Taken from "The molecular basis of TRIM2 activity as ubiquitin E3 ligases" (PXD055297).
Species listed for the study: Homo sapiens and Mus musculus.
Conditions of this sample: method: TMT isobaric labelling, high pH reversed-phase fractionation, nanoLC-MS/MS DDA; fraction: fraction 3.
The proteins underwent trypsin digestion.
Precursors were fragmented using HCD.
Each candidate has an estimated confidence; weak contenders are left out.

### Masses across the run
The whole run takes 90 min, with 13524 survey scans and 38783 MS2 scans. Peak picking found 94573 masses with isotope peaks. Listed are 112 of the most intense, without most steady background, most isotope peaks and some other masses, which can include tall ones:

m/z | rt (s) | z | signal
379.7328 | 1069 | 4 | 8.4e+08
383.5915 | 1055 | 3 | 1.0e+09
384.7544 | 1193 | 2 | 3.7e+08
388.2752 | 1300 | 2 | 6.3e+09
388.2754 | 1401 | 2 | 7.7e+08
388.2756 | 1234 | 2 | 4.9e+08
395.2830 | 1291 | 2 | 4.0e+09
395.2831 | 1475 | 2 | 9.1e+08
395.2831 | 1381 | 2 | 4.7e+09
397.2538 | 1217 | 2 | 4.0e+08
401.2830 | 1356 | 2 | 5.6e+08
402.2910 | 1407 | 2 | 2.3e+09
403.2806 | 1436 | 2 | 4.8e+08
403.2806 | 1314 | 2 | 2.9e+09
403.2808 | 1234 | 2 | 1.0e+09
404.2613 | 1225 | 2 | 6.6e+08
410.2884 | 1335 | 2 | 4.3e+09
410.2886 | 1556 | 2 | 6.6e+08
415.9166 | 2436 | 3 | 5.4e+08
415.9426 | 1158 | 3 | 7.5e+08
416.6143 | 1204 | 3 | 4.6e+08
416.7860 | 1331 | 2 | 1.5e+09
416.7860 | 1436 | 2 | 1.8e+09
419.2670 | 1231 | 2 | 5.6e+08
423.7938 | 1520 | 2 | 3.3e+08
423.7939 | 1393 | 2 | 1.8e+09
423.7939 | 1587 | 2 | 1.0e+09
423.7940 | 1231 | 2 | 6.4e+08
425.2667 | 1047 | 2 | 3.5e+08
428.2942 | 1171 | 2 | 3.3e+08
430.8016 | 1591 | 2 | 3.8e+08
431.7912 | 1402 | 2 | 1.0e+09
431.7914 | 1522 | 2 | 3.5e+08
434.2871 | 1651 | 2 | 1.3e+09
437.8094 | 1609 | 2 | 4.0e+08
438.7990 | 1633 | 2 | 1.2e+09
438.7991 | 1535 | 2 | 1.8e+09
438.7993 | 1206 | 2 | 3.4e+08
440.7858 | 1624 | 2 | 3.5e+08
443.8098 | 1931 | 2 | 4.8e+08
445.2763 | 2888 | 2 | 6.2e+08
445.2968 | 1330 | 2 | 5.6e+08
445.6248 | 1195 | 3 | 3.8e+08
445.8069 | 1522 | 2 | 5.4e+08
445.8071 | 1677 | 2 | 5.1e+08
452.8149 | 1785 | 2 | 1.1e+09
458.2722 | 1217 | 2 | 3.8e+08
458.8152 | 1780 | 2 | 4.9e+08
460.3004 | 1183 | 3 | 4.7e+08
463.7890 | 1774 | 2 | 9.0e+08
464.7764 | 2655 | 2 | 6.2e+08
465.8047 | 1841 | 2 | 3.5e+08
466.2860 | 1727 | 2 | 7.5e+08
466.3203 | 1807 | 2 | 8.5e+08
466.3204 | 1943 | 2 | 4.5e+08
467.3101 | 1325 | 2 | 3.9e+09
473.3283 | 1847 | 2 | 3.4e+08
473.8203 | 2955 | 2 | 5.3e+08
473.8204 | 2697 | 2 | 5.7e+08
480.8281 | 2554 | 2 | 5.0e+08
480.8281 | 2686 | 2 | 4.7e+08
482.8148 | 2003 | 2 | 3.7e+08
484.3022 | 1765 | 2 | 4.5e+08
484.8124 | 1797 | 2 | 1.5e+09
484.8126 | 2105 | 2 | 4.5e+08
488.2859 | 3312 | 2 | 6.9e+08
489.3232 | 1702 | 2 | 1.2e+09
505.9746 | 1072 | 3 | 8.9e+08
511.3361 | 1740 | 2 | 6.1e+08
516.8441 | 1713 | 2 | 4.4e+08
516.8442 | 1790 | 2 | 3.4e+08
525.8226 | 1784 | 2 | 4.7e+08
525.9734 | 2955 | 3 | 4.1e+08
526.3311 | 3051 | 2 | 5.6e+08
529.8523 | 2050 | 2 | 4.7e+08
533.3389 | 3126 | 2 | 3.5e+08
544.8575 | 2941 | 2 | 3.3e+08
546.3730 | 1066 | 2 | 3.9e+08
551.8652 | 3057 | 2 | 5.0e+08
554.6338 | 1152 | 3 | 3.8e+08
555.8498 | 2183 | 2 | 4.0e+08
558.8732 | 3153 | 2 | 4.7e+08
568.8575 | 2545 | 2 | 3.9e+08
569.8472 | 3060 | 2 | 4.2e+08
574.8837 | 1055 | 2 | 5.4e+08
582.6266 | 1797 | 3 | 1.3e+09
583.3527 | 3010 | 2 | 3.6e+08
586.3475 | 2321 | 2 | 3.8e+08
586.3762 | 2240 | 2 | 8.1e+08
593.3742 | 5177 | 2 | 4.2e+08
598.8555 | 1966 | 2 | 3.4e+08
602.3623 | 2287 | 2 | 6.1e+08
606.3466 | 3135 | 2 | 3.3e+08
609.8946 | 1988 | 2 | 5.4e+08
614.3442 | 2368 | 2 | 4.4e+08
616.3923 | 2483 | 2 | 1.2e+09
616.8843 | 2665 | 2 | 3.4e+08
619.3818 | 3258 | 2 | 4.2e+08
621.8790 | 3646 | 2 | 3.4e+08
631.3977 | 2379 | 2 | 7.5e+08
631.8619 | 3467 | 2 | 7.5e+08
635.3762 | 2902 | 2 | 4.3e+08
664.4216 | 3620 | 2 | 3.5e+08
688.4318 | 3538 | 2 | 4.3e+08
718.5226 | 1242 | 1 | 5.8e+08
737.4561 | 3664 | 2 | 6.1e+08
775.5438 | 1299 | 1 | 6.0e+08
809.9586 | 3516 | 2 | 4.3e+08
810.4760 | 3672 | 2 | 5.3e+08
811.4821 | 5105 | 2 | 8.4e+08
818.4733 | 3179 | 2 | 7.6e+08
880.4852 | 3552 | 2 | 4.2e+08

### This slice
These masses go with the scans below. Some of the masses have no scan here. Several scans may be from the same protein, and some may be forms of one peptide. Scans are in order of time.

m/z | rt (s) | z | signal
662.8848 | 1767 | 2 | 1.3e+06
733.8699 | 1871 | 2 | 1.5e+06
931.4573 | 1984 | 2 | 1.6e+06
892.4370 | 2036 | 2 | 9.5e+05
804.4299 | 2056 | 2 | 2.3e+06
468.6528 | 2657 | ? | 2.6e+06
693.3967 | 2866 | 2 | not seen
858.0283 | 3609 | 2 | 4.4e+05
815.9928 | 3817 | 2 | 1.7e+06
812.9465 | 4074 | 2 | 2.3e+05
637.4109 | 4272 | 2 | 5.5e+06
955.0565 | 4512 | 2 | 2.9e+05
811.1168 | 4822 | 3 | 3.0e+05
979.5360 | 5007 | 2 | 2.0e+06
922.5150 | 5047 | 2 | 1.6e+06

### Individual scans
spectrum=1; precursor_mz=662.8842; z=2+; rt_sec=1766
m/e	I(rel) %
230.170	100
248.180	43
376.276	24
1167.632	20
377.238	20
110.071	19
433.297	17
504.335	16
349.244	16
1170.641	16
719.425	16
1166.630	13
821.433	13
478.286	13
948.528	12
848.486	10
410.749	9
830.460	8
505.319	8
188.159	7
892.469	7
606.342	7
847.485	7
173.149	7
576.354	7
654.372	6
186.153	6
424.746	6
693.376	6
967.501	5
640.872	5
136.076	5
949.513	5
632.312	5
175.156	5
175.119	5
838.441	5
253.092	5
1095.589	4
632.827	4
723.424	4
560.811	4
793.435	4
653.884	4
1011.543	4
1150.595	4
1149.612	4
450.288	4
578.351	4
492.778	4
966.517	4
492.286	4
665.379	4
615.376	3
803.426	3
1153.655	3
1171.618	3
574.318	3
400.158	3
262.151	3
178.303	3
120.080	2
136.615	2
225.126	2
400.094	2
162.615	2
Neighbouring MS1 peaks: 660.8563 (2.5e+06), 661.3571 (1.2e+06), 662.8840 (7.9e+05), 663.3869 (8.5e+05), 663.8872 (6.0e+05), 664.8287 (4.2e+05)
Leading candidate: [TMT6plex]-FTQSQAGK[TMT6plex] [0.99]
Explained peaks: 120.080 (imm. F); 230.170 (tag ion); 349.244 (a(1)); 376.276 (y(1)); 377.238 (b(1)); 433.297 (y(2)); 450.288 (a(2)); 478.286 (b(2)); 504.335 (y(3)); 578.351 (a(3)); 606.342 (b(3)); 653.884 (p-H2O^2+); 654.372 (p-NH3^2+); 665.379 (a(4)); 693.376 (b(4)); 719.425 (y(5)); 793.435 (a(5)); 803.426 (b(5)-H2O); 821.433 (b(5)); 830.460 (y(6)-NH3); 847.485 (y(6)); 892.469 (b(6)); 948.528 (y(7))

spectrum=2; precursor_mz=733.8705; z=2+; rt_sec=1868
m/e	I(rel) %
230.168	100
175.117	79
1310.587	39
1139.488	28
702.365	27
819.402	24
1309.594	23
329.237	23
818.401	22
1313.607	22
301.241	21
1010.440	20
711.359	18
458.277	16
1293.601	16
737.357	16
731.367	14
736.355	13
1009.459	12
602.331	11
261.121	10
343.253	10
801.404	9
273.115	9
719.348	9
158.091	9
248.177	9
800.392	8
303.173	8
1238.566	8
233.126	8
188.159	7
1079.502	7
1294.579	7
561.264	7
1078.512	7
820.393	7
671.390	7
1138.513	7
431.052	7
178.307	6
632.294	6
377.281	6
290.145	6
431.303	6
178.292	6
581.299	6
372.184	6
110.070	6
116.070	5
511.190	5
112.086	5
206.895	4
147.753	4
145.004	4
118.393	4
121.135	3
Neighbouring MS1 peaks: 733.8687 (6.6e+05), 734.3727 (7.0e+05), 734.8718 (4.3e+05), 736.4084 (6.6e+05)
Leading candidate: [TMT6plex]-VEGSESPYVDR [0.99]
Explained peaks: 112.086 (imm. R-NH3); 158.091 (y(1)-NH3); 175.117 (y(1)); 230.168 (tag ion); 273.115 (y(2)-NH3); 290.145 (y(2)); 301.241 (a(1)); 329.237 (b(1)); 372.184 (y(3)-NH3); 458.277 (b(2)); 602.331 (b(4)); 632.294 (y(5)-NH3); 731.367 (b(5)); 736.355 (y(6)); 800.392 (b(6)-H2O); 818.401 (b(6)); 1009.459 (y(9)); 1078.512 (b(8))

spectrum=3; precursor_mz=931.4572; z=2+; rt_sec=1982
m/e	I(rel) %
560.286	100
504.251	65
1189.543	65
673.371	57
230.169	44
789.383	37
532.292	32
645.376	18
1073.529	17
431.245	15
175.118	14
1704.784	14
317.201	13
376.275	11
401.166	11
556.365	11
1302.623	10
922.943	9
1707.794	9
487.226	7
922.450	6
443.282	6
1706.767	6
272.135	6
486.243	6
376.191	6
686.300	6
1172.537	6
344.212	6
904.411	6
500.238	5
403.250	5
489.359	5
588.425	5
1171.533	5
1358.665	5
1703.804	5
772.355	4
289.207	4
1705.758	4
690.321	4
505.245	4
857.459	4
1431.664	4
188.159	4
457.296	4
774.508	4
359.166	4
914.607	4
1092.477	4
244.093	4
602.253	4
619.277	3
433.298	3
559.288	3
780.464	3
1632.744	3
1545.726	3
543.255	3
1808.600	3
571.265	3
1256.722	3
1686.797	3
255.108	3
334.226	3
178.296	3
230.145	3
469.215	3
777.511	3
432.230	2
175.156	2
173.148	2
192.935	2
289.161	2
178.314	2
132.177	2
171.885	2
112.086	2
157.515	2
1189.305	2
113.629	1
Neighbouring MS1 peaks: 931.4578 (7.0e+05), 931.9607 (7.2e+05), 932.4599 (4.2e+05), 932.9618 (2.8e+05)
Leading candidate: [TMT6plex]-SNEIPSTDVADQSNR [0.99]
Explained peaks: 112.086 (imm. R-NH3); 175.118 (y(1)); 230.169 (tag ion); 244.093 (int(NE)); 272.135 (y(2)-NH3); 289.161 (y(2)); 289.207 (a(1)); 317.201 (b(1)); 359.166 (y(3)-NH3); 376.191 (y(3)); 401.166 (int(PSTD)); 403.250 (a(2)); 431.245 (b(2)); 486.243 (y(4)-H2O); 487.226 (y(4)-NH3); 504.251 (y(4)); 532.292 (a(3)); 543.255 (b(3)-NH3); 560.286 (b(3)); 602.253 (y(5)-NH3); 619.277 (y(5)); 645.376 (a(4)); 673.371 (b(4)); 690.321 (y(6)); 772.355 (y(7)-NH3); 789.383 (y(7)); 857.459 (b(6)); 904.411 (y(8)); 922.450 (p-H2O^2+); 922.943 (p-NH3^2+); 1073.529 (b(8)); 1092.477 (y(10)); 1171.533 (y(11)-H2O); 1172.537 (y(11)-H2O isotope); 1189.543 (y(11)); 1302.623 (y(12)); 1358.665 (b(11)); 1431.664 (y(13)); 1545.726 (y(14))

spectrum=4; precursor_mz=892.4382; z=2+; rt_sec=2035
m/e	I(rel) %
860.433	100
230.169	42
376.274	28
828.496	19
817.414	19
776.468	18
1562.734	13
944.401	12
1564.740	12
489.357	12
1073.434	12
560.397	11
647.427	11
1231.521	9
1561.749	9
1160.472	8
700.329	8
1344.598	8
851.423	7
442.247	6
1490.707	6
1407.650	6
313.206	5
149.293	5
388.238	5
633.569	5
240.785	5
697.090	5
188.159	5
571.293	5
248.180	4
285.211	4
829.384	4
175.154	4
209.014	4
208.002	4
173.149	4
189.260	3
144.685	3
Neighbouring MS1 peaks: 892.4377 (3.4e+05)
Leading candidate: [TMT6plex]-M[Oxidation]EEEEDESALK[TMT6plex] [0.99]
Explained peaks: 230.169 (tag ion); 376.274 (y(1)); 442.247 (b(2)-CH4SO); 489.357 (y(2)); 560.397 (y(3)); 571.293 (b(3)-CH4SO); 647.427 (y(4)); 700.329 (b(4)-CH4SO); 776.468 (y(5)); 860.433 (p-CH4SO^2+); 944.401 (b(6)-CH4SO); 1160.472 (b(8)-CH4SO); 1344.598 (b(10)-CH4SO); 1407.650 (y(10))

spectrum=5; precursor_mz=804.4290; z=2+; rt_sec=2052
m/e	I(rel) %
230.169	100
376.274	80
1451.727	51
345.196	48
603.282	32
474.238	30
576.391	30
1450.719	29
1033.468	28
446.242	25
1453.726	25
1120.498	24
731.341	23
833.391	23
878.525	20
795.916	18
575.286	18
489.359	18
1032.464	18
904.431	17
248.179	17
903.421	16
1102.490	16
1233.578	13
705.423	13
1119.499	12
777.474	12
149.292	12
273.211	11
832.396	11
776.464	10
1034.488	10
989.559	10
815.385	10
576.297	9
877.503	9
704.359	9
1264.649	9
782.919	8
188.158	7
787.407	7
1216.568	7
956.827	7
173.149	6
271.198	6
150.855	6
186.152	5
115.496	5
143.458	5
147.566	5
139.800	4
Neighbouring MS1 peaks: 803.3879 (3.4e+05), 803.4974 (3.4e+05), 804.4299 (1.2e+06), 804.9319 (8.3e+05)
Leading candidate: [TMT6plex]-DEEQTAESIK[TMT6plex] [0.99]
Explained peaks: 230.169 (tag ion); 345.196 (b(1)); 376.274 (y(1)); 446.242 (a(2)); 474.238 (b(2)); 489.359 (y(2)); 575.286 (a(3)); 576.391 (y(3)); 603.282 (b(3)); 705.423 (y(4)); 731.341 (b(4)); 776.464 (y(5)); 795.916 (p-NH3^2+); 832.396 (b(5)); 903.421 (b(6)); 904.431 (b(6) isotope); 1032.464 (b(7)); 1119.499 (b(8))

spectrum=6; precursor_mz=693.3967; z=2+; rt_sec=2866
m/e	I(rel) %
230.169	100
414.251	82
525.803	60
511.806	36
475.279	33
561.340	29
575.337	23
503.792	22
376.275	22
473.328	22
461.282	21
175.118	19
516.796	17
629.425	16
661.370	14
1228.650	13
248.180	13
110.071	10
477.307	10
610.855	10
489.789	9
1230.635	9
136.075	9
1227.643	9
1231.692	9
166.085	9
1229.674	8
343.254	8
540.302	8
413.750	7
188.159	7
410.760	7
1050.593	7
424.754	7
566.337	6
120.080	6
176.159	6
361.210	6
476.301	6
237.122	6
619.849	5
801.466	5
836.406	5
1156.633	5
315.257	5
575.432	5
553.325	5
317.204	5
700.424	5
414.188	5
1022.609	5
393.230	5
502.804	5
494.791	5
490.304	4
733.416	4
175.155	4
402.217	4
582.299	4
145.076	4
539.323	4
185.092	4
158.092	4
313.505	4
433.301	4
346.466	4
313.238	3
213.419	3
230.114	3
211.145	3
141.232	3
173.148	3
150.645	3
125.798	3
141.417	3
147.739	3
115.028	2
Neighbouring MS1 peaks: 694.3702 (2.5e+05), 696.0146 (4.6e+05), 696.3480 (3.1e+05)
Leading candidate: no reliable match

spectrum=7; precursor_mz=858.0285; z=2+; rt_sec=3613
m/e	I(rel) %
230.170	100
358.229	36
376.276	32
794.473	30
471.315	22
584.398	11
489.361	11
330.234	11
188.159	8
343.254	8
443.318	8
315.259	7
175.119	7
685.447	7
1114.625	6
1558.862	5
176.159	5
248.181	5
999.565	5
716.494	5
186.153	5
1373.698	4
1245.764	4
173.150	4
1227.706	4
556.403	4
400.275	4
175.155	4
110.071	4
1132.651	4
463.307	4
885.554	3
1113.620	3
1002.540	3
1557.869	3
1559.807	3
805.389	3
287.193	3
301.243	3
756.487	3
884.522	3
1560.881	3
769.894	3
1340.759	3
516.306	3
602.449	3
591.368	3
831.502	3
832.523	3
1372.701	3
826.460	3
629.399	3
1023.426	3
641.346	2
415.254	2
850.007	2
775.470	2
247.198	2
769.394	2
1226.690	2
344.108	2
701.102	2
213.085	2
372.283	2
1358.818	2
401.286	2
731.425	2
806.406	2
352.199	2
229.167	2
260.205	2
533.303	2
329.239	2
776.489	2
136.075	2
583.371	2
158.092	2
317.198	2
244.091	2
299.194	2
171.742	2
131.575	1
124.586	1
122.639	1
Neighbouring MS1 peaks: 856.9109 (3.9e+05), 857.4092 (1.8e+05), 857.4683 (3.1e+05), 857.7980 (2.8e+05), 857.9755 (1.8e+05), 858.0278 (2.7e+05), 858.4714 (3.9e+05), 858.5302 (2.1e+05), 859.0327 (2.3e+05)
Leading candidate: [TMT6plex]-QIITAQDNIIK[TMT6plex] [0.99]
Explained peaks: 230.170 (tag ion); 330.234 (a(1)); 358.229 (b(1)); 376.276 (y(1)); 443.318 (a(2)); 471.315 (b(2)); 489.361 (y(2)); 556.403 (a(3)); 584.398 (b(3)); 602.449 (y(3)); 685.447 (b(4)); 716.494 (y(4)); 756.487 (b(5)); 831.502 (y(5)); 999.565 (b(7)); 1113.620 (b(8)); 1114.625 (y(8)-NH3); 1226.690 (b(9)); 1227.706 (y(9)-NH3)

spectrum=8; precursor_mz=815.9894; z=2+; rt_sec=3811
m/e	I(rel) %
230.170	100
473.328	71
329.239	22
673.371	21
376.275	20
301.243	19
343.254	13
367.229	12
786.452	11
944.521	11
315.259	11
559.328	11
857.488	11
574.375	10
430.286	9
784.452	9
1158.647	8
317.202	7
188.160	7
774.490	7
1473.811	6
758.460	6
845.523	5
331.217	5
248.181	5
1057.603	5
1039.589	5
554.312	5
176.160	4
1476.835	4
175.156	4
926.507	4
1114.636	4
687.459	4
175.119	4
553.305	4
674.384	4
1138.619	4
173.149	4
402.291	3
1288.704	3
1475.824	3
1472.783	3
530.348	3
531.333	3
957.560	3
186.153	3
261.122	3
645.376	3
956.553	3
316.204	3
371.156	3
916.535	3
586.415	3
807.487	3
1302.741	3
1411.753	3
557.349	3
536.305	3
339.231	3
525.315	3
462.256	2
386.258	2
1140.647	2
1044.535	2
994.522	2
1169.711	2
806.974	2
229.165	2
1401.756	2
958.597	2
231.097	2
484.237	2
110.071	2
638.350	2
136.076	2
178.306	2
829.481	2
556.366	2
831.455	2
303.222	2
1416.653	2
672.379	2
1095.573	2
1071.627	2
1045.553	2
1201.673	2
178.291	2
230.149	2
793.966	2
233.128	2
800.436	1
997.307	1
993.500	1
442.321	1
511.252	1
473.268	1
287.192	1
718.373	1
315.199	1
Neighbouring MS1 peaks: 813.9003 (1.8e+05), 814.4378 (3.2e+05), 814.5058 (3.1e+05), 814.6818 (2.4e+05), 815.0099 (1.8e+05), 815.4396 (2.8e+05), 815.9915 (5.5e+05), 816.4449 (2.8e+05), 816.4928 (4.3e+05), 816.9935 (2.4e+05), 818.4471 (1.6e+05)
Leading candidate: [TMT6plex]-VTENLASLTPK[TMT6plex] [0.99]
Explained peaks: 230.170 (tag ion); 231.097 (int(TE)); 301.243 (a(1)); 329.239 (b(1)); 376.275 (y(1)); 402.291 (a(2)); 430.286 (b(2)); 473.328 (y(2)); 531.333 (a(3)); 556.366 (y(3)-H2O); 557.349 (y(3)-NH3); 559.328 (b(3)); 574.375 (y(3)); 645.376 (a(4)); 673.371 (b(4)); 687.459 (y(4)); 758.460 (a(5)); 774.490 (y(5)); 786.452 (b(5)); 845.523 (y(6)); 857.488 (b(6)); 926.507 (b(7)-H2O); 944.521 (b(7)); 1039.589 (b(8)-H2O); 1057.603 (b(8)); 1140.647 (b(9)-H2O); 1158.647 (b(9)); 1302.741 (y(10))

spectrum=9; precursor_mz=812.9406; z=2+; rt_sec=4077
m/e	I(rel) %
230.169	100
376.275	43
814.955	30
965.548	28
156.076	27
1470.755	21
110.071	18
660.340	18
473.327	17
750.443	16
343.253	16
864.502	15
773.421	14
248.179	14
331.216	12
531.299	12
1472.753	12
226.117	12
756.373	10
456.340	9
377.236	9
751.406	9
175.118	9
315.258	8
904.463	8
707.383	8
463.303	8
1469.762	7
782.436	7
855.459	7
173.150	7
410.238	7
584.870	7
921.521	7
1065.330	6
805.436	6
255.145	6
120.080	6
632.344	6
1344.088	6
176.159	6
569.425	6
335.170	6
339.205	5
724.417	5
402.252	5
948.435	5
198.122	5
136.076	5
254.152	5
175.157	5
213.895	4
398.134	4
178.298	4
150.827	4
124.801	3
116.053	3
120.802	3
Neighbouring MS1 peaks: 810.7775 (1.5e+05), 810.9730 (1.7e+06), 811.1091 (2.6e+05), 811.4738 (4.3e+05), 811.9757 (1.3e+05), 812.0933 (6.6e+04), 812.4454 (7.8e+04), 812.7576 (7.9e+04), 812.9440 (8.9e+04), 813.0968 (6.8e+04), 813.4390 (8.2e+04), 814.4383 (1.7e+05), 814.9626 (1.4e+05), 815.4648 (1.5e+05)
Leading candidate: unknown

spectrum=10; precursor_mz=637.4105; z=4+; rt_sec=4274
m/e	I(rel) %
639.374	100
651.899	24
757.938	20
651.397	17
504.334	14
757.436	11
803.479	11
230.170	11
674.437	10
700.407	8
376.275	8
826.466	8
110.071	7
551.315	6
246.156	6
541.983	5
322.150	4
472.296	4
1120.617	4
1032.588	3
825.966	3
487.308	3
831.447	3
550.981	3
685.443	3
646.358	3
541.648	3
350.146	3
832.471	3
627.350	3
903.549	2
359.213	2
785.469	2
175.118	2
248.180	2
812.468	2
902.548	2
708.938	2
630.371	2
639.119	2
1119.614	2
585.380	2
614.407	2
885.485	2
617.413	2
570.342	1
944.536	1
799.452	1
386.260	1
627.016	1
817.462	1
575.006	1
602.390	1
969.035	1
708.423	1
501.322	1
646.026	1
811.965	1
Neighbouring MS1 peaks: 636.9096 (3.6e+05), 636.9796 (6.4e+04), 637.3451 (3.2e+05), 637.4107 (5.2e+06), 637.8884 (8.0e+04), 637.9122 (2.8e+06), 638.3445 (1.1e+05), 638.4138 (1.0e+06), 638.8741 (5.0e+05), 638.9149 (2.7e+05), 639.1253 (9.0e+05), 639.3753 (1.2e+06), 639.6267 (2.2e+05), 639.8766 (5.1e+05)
Leading candidate: unassigned

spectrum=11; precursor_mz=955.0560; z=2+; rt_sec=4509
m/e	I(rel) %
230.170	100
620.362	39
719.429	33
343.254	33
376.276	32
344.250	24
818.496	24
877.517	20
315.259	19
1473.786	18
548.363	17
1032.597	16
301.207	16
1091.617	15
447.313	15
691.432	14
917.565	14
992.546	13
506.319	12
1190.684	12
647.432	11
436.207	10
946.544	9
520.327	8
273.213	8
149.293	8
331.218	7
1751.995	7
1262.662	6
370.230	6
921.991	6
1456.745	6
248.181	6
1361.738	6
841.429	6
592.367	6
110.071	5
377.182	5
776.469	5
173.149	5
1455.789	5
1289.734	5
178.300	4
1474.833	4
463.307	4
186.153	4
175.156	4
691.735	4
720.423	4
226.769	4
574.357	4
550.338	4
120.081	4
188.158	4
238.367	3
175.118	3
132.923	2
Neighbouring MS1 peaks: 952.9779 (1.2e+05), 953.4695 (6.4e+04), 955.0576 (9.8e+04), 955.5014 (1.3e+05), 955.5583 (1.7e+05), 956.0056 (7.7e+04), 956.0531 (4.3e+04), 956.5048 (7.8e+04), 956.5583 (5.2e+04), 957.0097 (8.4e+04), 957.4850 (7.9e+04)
Leading candidate: [TMT6plex]-LYNVVVDTEVTAK[TMT6plex] [0.99]
Explained peaks: 230.170 (tag ion); 315.259 (a(1)); 343.254 (b(1)); 376.276 (y(1)); 377.182 (int(YNV)); 447.313 (y(2)); 506.319 (b(2)); 548.363 (y(3)); 592.367 (a(3)); 620.362 (b(3)); 647.432 (y(4)); 691.432 (a(4)); 719.429 (b(4)); 776.469 (y(5)); 818.496 (b(5)); 877.517 (y(6)); 917.565 (b(6)); 946.544 (p-NH3^2+); 992.546 (y(7)); 1032.597 (b(7)); 1091.617 (y(8)); 1190.684 (y(9)); 1289.734 (y(10)); 1361.738 (b(10))

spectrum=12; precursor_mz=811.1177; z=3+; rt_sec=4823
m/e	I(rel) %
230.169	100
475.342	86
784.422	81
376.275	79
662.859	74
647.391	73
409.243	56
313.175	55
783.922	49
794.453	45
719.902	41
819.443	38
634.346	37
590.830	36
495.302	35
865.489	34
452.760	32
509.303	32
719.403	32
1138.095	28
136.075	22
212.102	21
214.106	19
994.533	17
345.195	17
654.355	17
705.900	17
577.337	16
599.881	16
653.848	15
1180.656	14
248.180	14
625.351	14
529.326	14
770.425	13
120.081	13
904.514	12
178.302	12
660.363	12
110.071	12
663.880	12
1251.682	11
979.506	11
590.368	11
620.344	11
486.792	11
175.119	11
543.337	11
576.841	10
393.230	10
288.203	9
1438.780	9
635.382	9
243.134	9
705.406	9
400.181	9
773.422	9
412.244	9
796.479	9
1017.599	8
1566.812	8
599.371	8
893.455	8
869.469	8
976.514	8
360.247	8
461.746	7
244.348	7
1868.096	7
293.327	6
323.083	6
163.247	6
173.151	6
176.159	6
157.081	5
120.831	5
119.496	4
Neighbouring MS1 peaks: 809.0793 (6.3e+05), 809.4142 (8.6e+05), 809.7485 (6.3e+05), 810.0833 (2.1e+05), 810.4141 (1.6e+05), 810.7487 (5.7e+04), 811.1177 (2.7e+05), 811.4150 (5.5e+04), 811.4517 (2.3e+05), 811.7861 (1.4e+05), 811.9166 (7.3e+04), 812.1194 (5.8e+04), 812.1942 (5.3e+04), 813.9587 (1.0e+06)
Leading candidate: [TMT6plex]-DK[TMT6plex]N[Deamidated]SIYSGLEAFGDVK[TMT6plex] [0.99]
Explained peaks: 120.081 (imm. F); 136.075 (imm. Y); 230.169 (tag ion); 243.134 (int(LE)); 345.195 (b(1)); 376.275 (y(1)); 409.243 (b(3)^2+); 452.760 (b(4)^2+); 475.342 (y(2)); 509.303 (b(5)^2+); 590.368 (y(3)); 590.830 (b(6)^2+); 625.351 (b(7)-H2O^2+); 634.346 (b(7)^2+); 647.391 (y(4)); 653.848 (b(8)-H2O^2+); 654.355 (b(8)-NH3^2+); 662.859 (b(8)^2+); 719.403 (b(9)^2+); 719.902 (b(9)^2+ isotope); 783.922 (b(10)^2+); 784.422 (b(10)^2+ isotope); 794.453 (y(5)); 819.443 (b(11)^2+); 865.489 (y(6)); 904.514 (b(4)); 976.514 (y(7)-H2O); 994.533 (y(7)); 1017.599 (b(5)); 1180.656 (b(6)); 1251.682 (y(10)); 1566.812 (b(10))

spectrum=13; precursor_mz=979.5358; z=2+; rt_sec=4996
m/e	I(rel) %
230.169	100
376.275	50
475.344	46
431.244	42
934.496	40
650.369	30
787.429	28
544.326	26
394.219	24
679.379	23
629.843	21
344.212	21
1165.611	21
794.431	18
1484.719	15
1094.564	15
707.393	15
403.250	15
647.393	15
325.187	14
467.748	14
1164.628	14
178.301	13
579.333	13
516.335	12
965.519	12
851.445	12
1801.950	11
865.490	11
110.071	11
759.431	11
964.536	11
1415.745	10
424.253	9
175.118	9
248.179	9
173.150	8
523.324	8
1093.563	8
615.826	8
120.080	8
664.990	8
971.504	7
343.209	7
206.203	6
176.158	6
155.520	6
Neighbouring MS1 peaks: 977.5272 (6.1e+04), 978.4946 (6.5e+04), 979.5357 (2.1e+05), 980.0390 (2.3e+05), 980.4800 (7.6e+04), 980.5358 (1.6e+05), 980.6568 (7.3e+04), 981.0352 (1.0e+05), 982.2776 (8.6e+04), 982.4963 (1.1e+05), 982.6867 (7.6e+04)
Against scan 12, the neutral mass is about 473.27 Da lighter. The peaks in common include that scan's y(1), y(2), y(4) and y(6). Shifted by that mass: that scan's b(4) to 431.244 (b(2) here), b(5) to 544.326 (b(3) here), b(6) to 707.393 (b(4) here).
Leading candidate: [TMT6plex]-NSIYSGLEAFGDVK[TMT6plex] [0.99]
Explained peaks: 120.080 (imm. F); 230.169 (tag ion); 344.212 (b(1)); 376.275 (y(1)); 403.250 (a(2)); 431.244 (b(2)); 475.344 (y(2)); 516.335 (a(3)); 544.326 (b(3)); 647.393 (y(4)); 707.393 (b(4)); 794.431 (b(5)); 851.445 (b(6)); 865.490 (y(6)); 964.536 (b(7)); 1093.563 (b(8)); 1164.628 (b(9))

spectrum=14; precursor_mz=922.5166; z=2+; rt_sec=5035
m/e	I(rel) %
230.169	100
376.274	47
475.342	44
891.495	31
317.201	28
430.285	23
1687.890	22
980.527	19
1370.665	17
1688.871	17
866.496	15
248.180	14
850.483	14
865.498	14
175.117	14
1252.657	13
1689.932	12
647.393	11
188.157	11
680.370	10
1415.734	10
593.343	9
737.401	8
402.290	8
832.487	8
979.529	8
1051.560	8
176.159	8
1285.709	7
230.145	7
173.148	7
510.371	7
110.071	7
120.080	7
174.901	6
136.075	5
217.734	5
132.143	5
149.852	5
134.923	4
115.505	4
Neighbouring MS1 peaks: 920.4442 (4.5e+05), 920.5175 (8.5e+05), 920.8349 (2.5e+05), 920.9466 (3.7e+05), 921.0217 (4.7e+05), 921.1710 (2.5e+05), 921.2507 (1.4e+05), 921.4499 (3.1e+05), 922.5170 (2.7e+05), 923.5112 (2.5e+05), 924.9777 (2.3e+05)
Compared with scan 13, this peptide measures about 114.04 Da lighter. Recurring here: scan 13's y(1), y(2), y(4) and y(6). Shifted by that mass: that scan's b(2) to 317.201 (b(1) here), b(3) to 430.285 (b(2) here), b(4) to 593.343 (b(3) here), b(6) to 737.401 (b(5) here), b(7) to 850.483 (b(6) here).
Leading candidate: [TMT6plex]-SIYSGLEAFGDVK[TMT6plex] [0.99]
Explained peaks: 120.080 (imm. F); 136.075 (imm. Y); 230.169 (tag ion); 317.201 (b(1)); 376.274 (y(1)); 402.290 (a(2)); 430.285 (b(2)); 475.342 (y(2)); 593.343 (b(3)); 647.393 (y(4)); 737.401 (b(5)); 850.483 (b(6)); 865.498 (y(6)); 866.496 (y(6) isotope); 979.529 (b(7))

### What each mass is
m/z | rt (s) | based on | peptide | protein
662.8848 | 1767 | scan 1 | [TMT6plex]-FTQSQAGK[TMT6plex] | Smc2
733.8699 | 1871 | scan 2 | [TMT6plex]-VEGSESPYVDR | Ess2
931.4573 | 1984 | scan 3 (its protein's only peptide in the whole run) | [TMT6plex]-SNEIPSTDVADQSNR | Ntrk2 (rests on one peptide)
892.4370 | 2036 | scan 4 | [TMT6plex]-M[Oxidation]EEEEDESALK[TMT6plex] | Mcm6
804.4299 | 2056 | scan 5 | [TMT6plex]-DEEQTAESIK[TMT6plex] | Mcm6
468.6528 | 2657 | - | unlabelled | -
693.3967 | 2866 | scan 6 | unlabelled | -
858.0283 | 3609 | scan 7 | [TMT6plex]-QIITAQDNIIK[TMT6plex] | Smc2
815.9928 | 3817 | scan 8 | [TMT6plex]-VTENLASLTPK[TMT6plex] | Ess2
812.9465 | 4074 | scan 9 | unlabelled | -
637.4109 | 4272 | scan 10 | unlabelled | -
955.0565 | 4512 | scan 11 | [TMT6plex]-LYNVVVDTEVTAK[TMT6plex] | Smc2
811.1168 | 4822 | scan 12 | [TMT6plex]-DK[TMT6plex]N[Deamidated]SIYSGLEAFGDVK[TMT6plex] | Hmgcs1
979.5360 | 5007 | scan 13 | [TMT6plex]-NSIYSGLEAFGDVK[TMT6plex] | Hmgcs1
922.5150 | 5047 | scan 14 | [TMT6plex]-SIYSGLEAFGDVK[TMT6plex] | Hmgcs1

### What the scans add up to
- Scans 1, 7 and 11: 3 peptides of Structural maintenance of chromosomes protein 2 (Smc2, Q8CG48). These scans cover residues 549-561, 880-890 and 1171-1178 of its 1191 residues.
- Scans 2 and 8: 2 peptides of Splicing factor ESS-2 homolog (Ess2, O70279). These scans cover residues 331-341 and 381-391 of its 479 residues.
- Scans 4 and 5: 2 peptides of DNA replication licensing factor MCM6 (Mcm6, P97311). These scans cover residues 317-326 and 734-744 of its 821 residues.
- Scans 12, 13 and 14: 3 peptides of Hydroxymethylglutaryl-CoA synthase, cytoplasmic (Hmgcs1, Q8JZK9). These scans cover residues 290-305 of its 520 residues.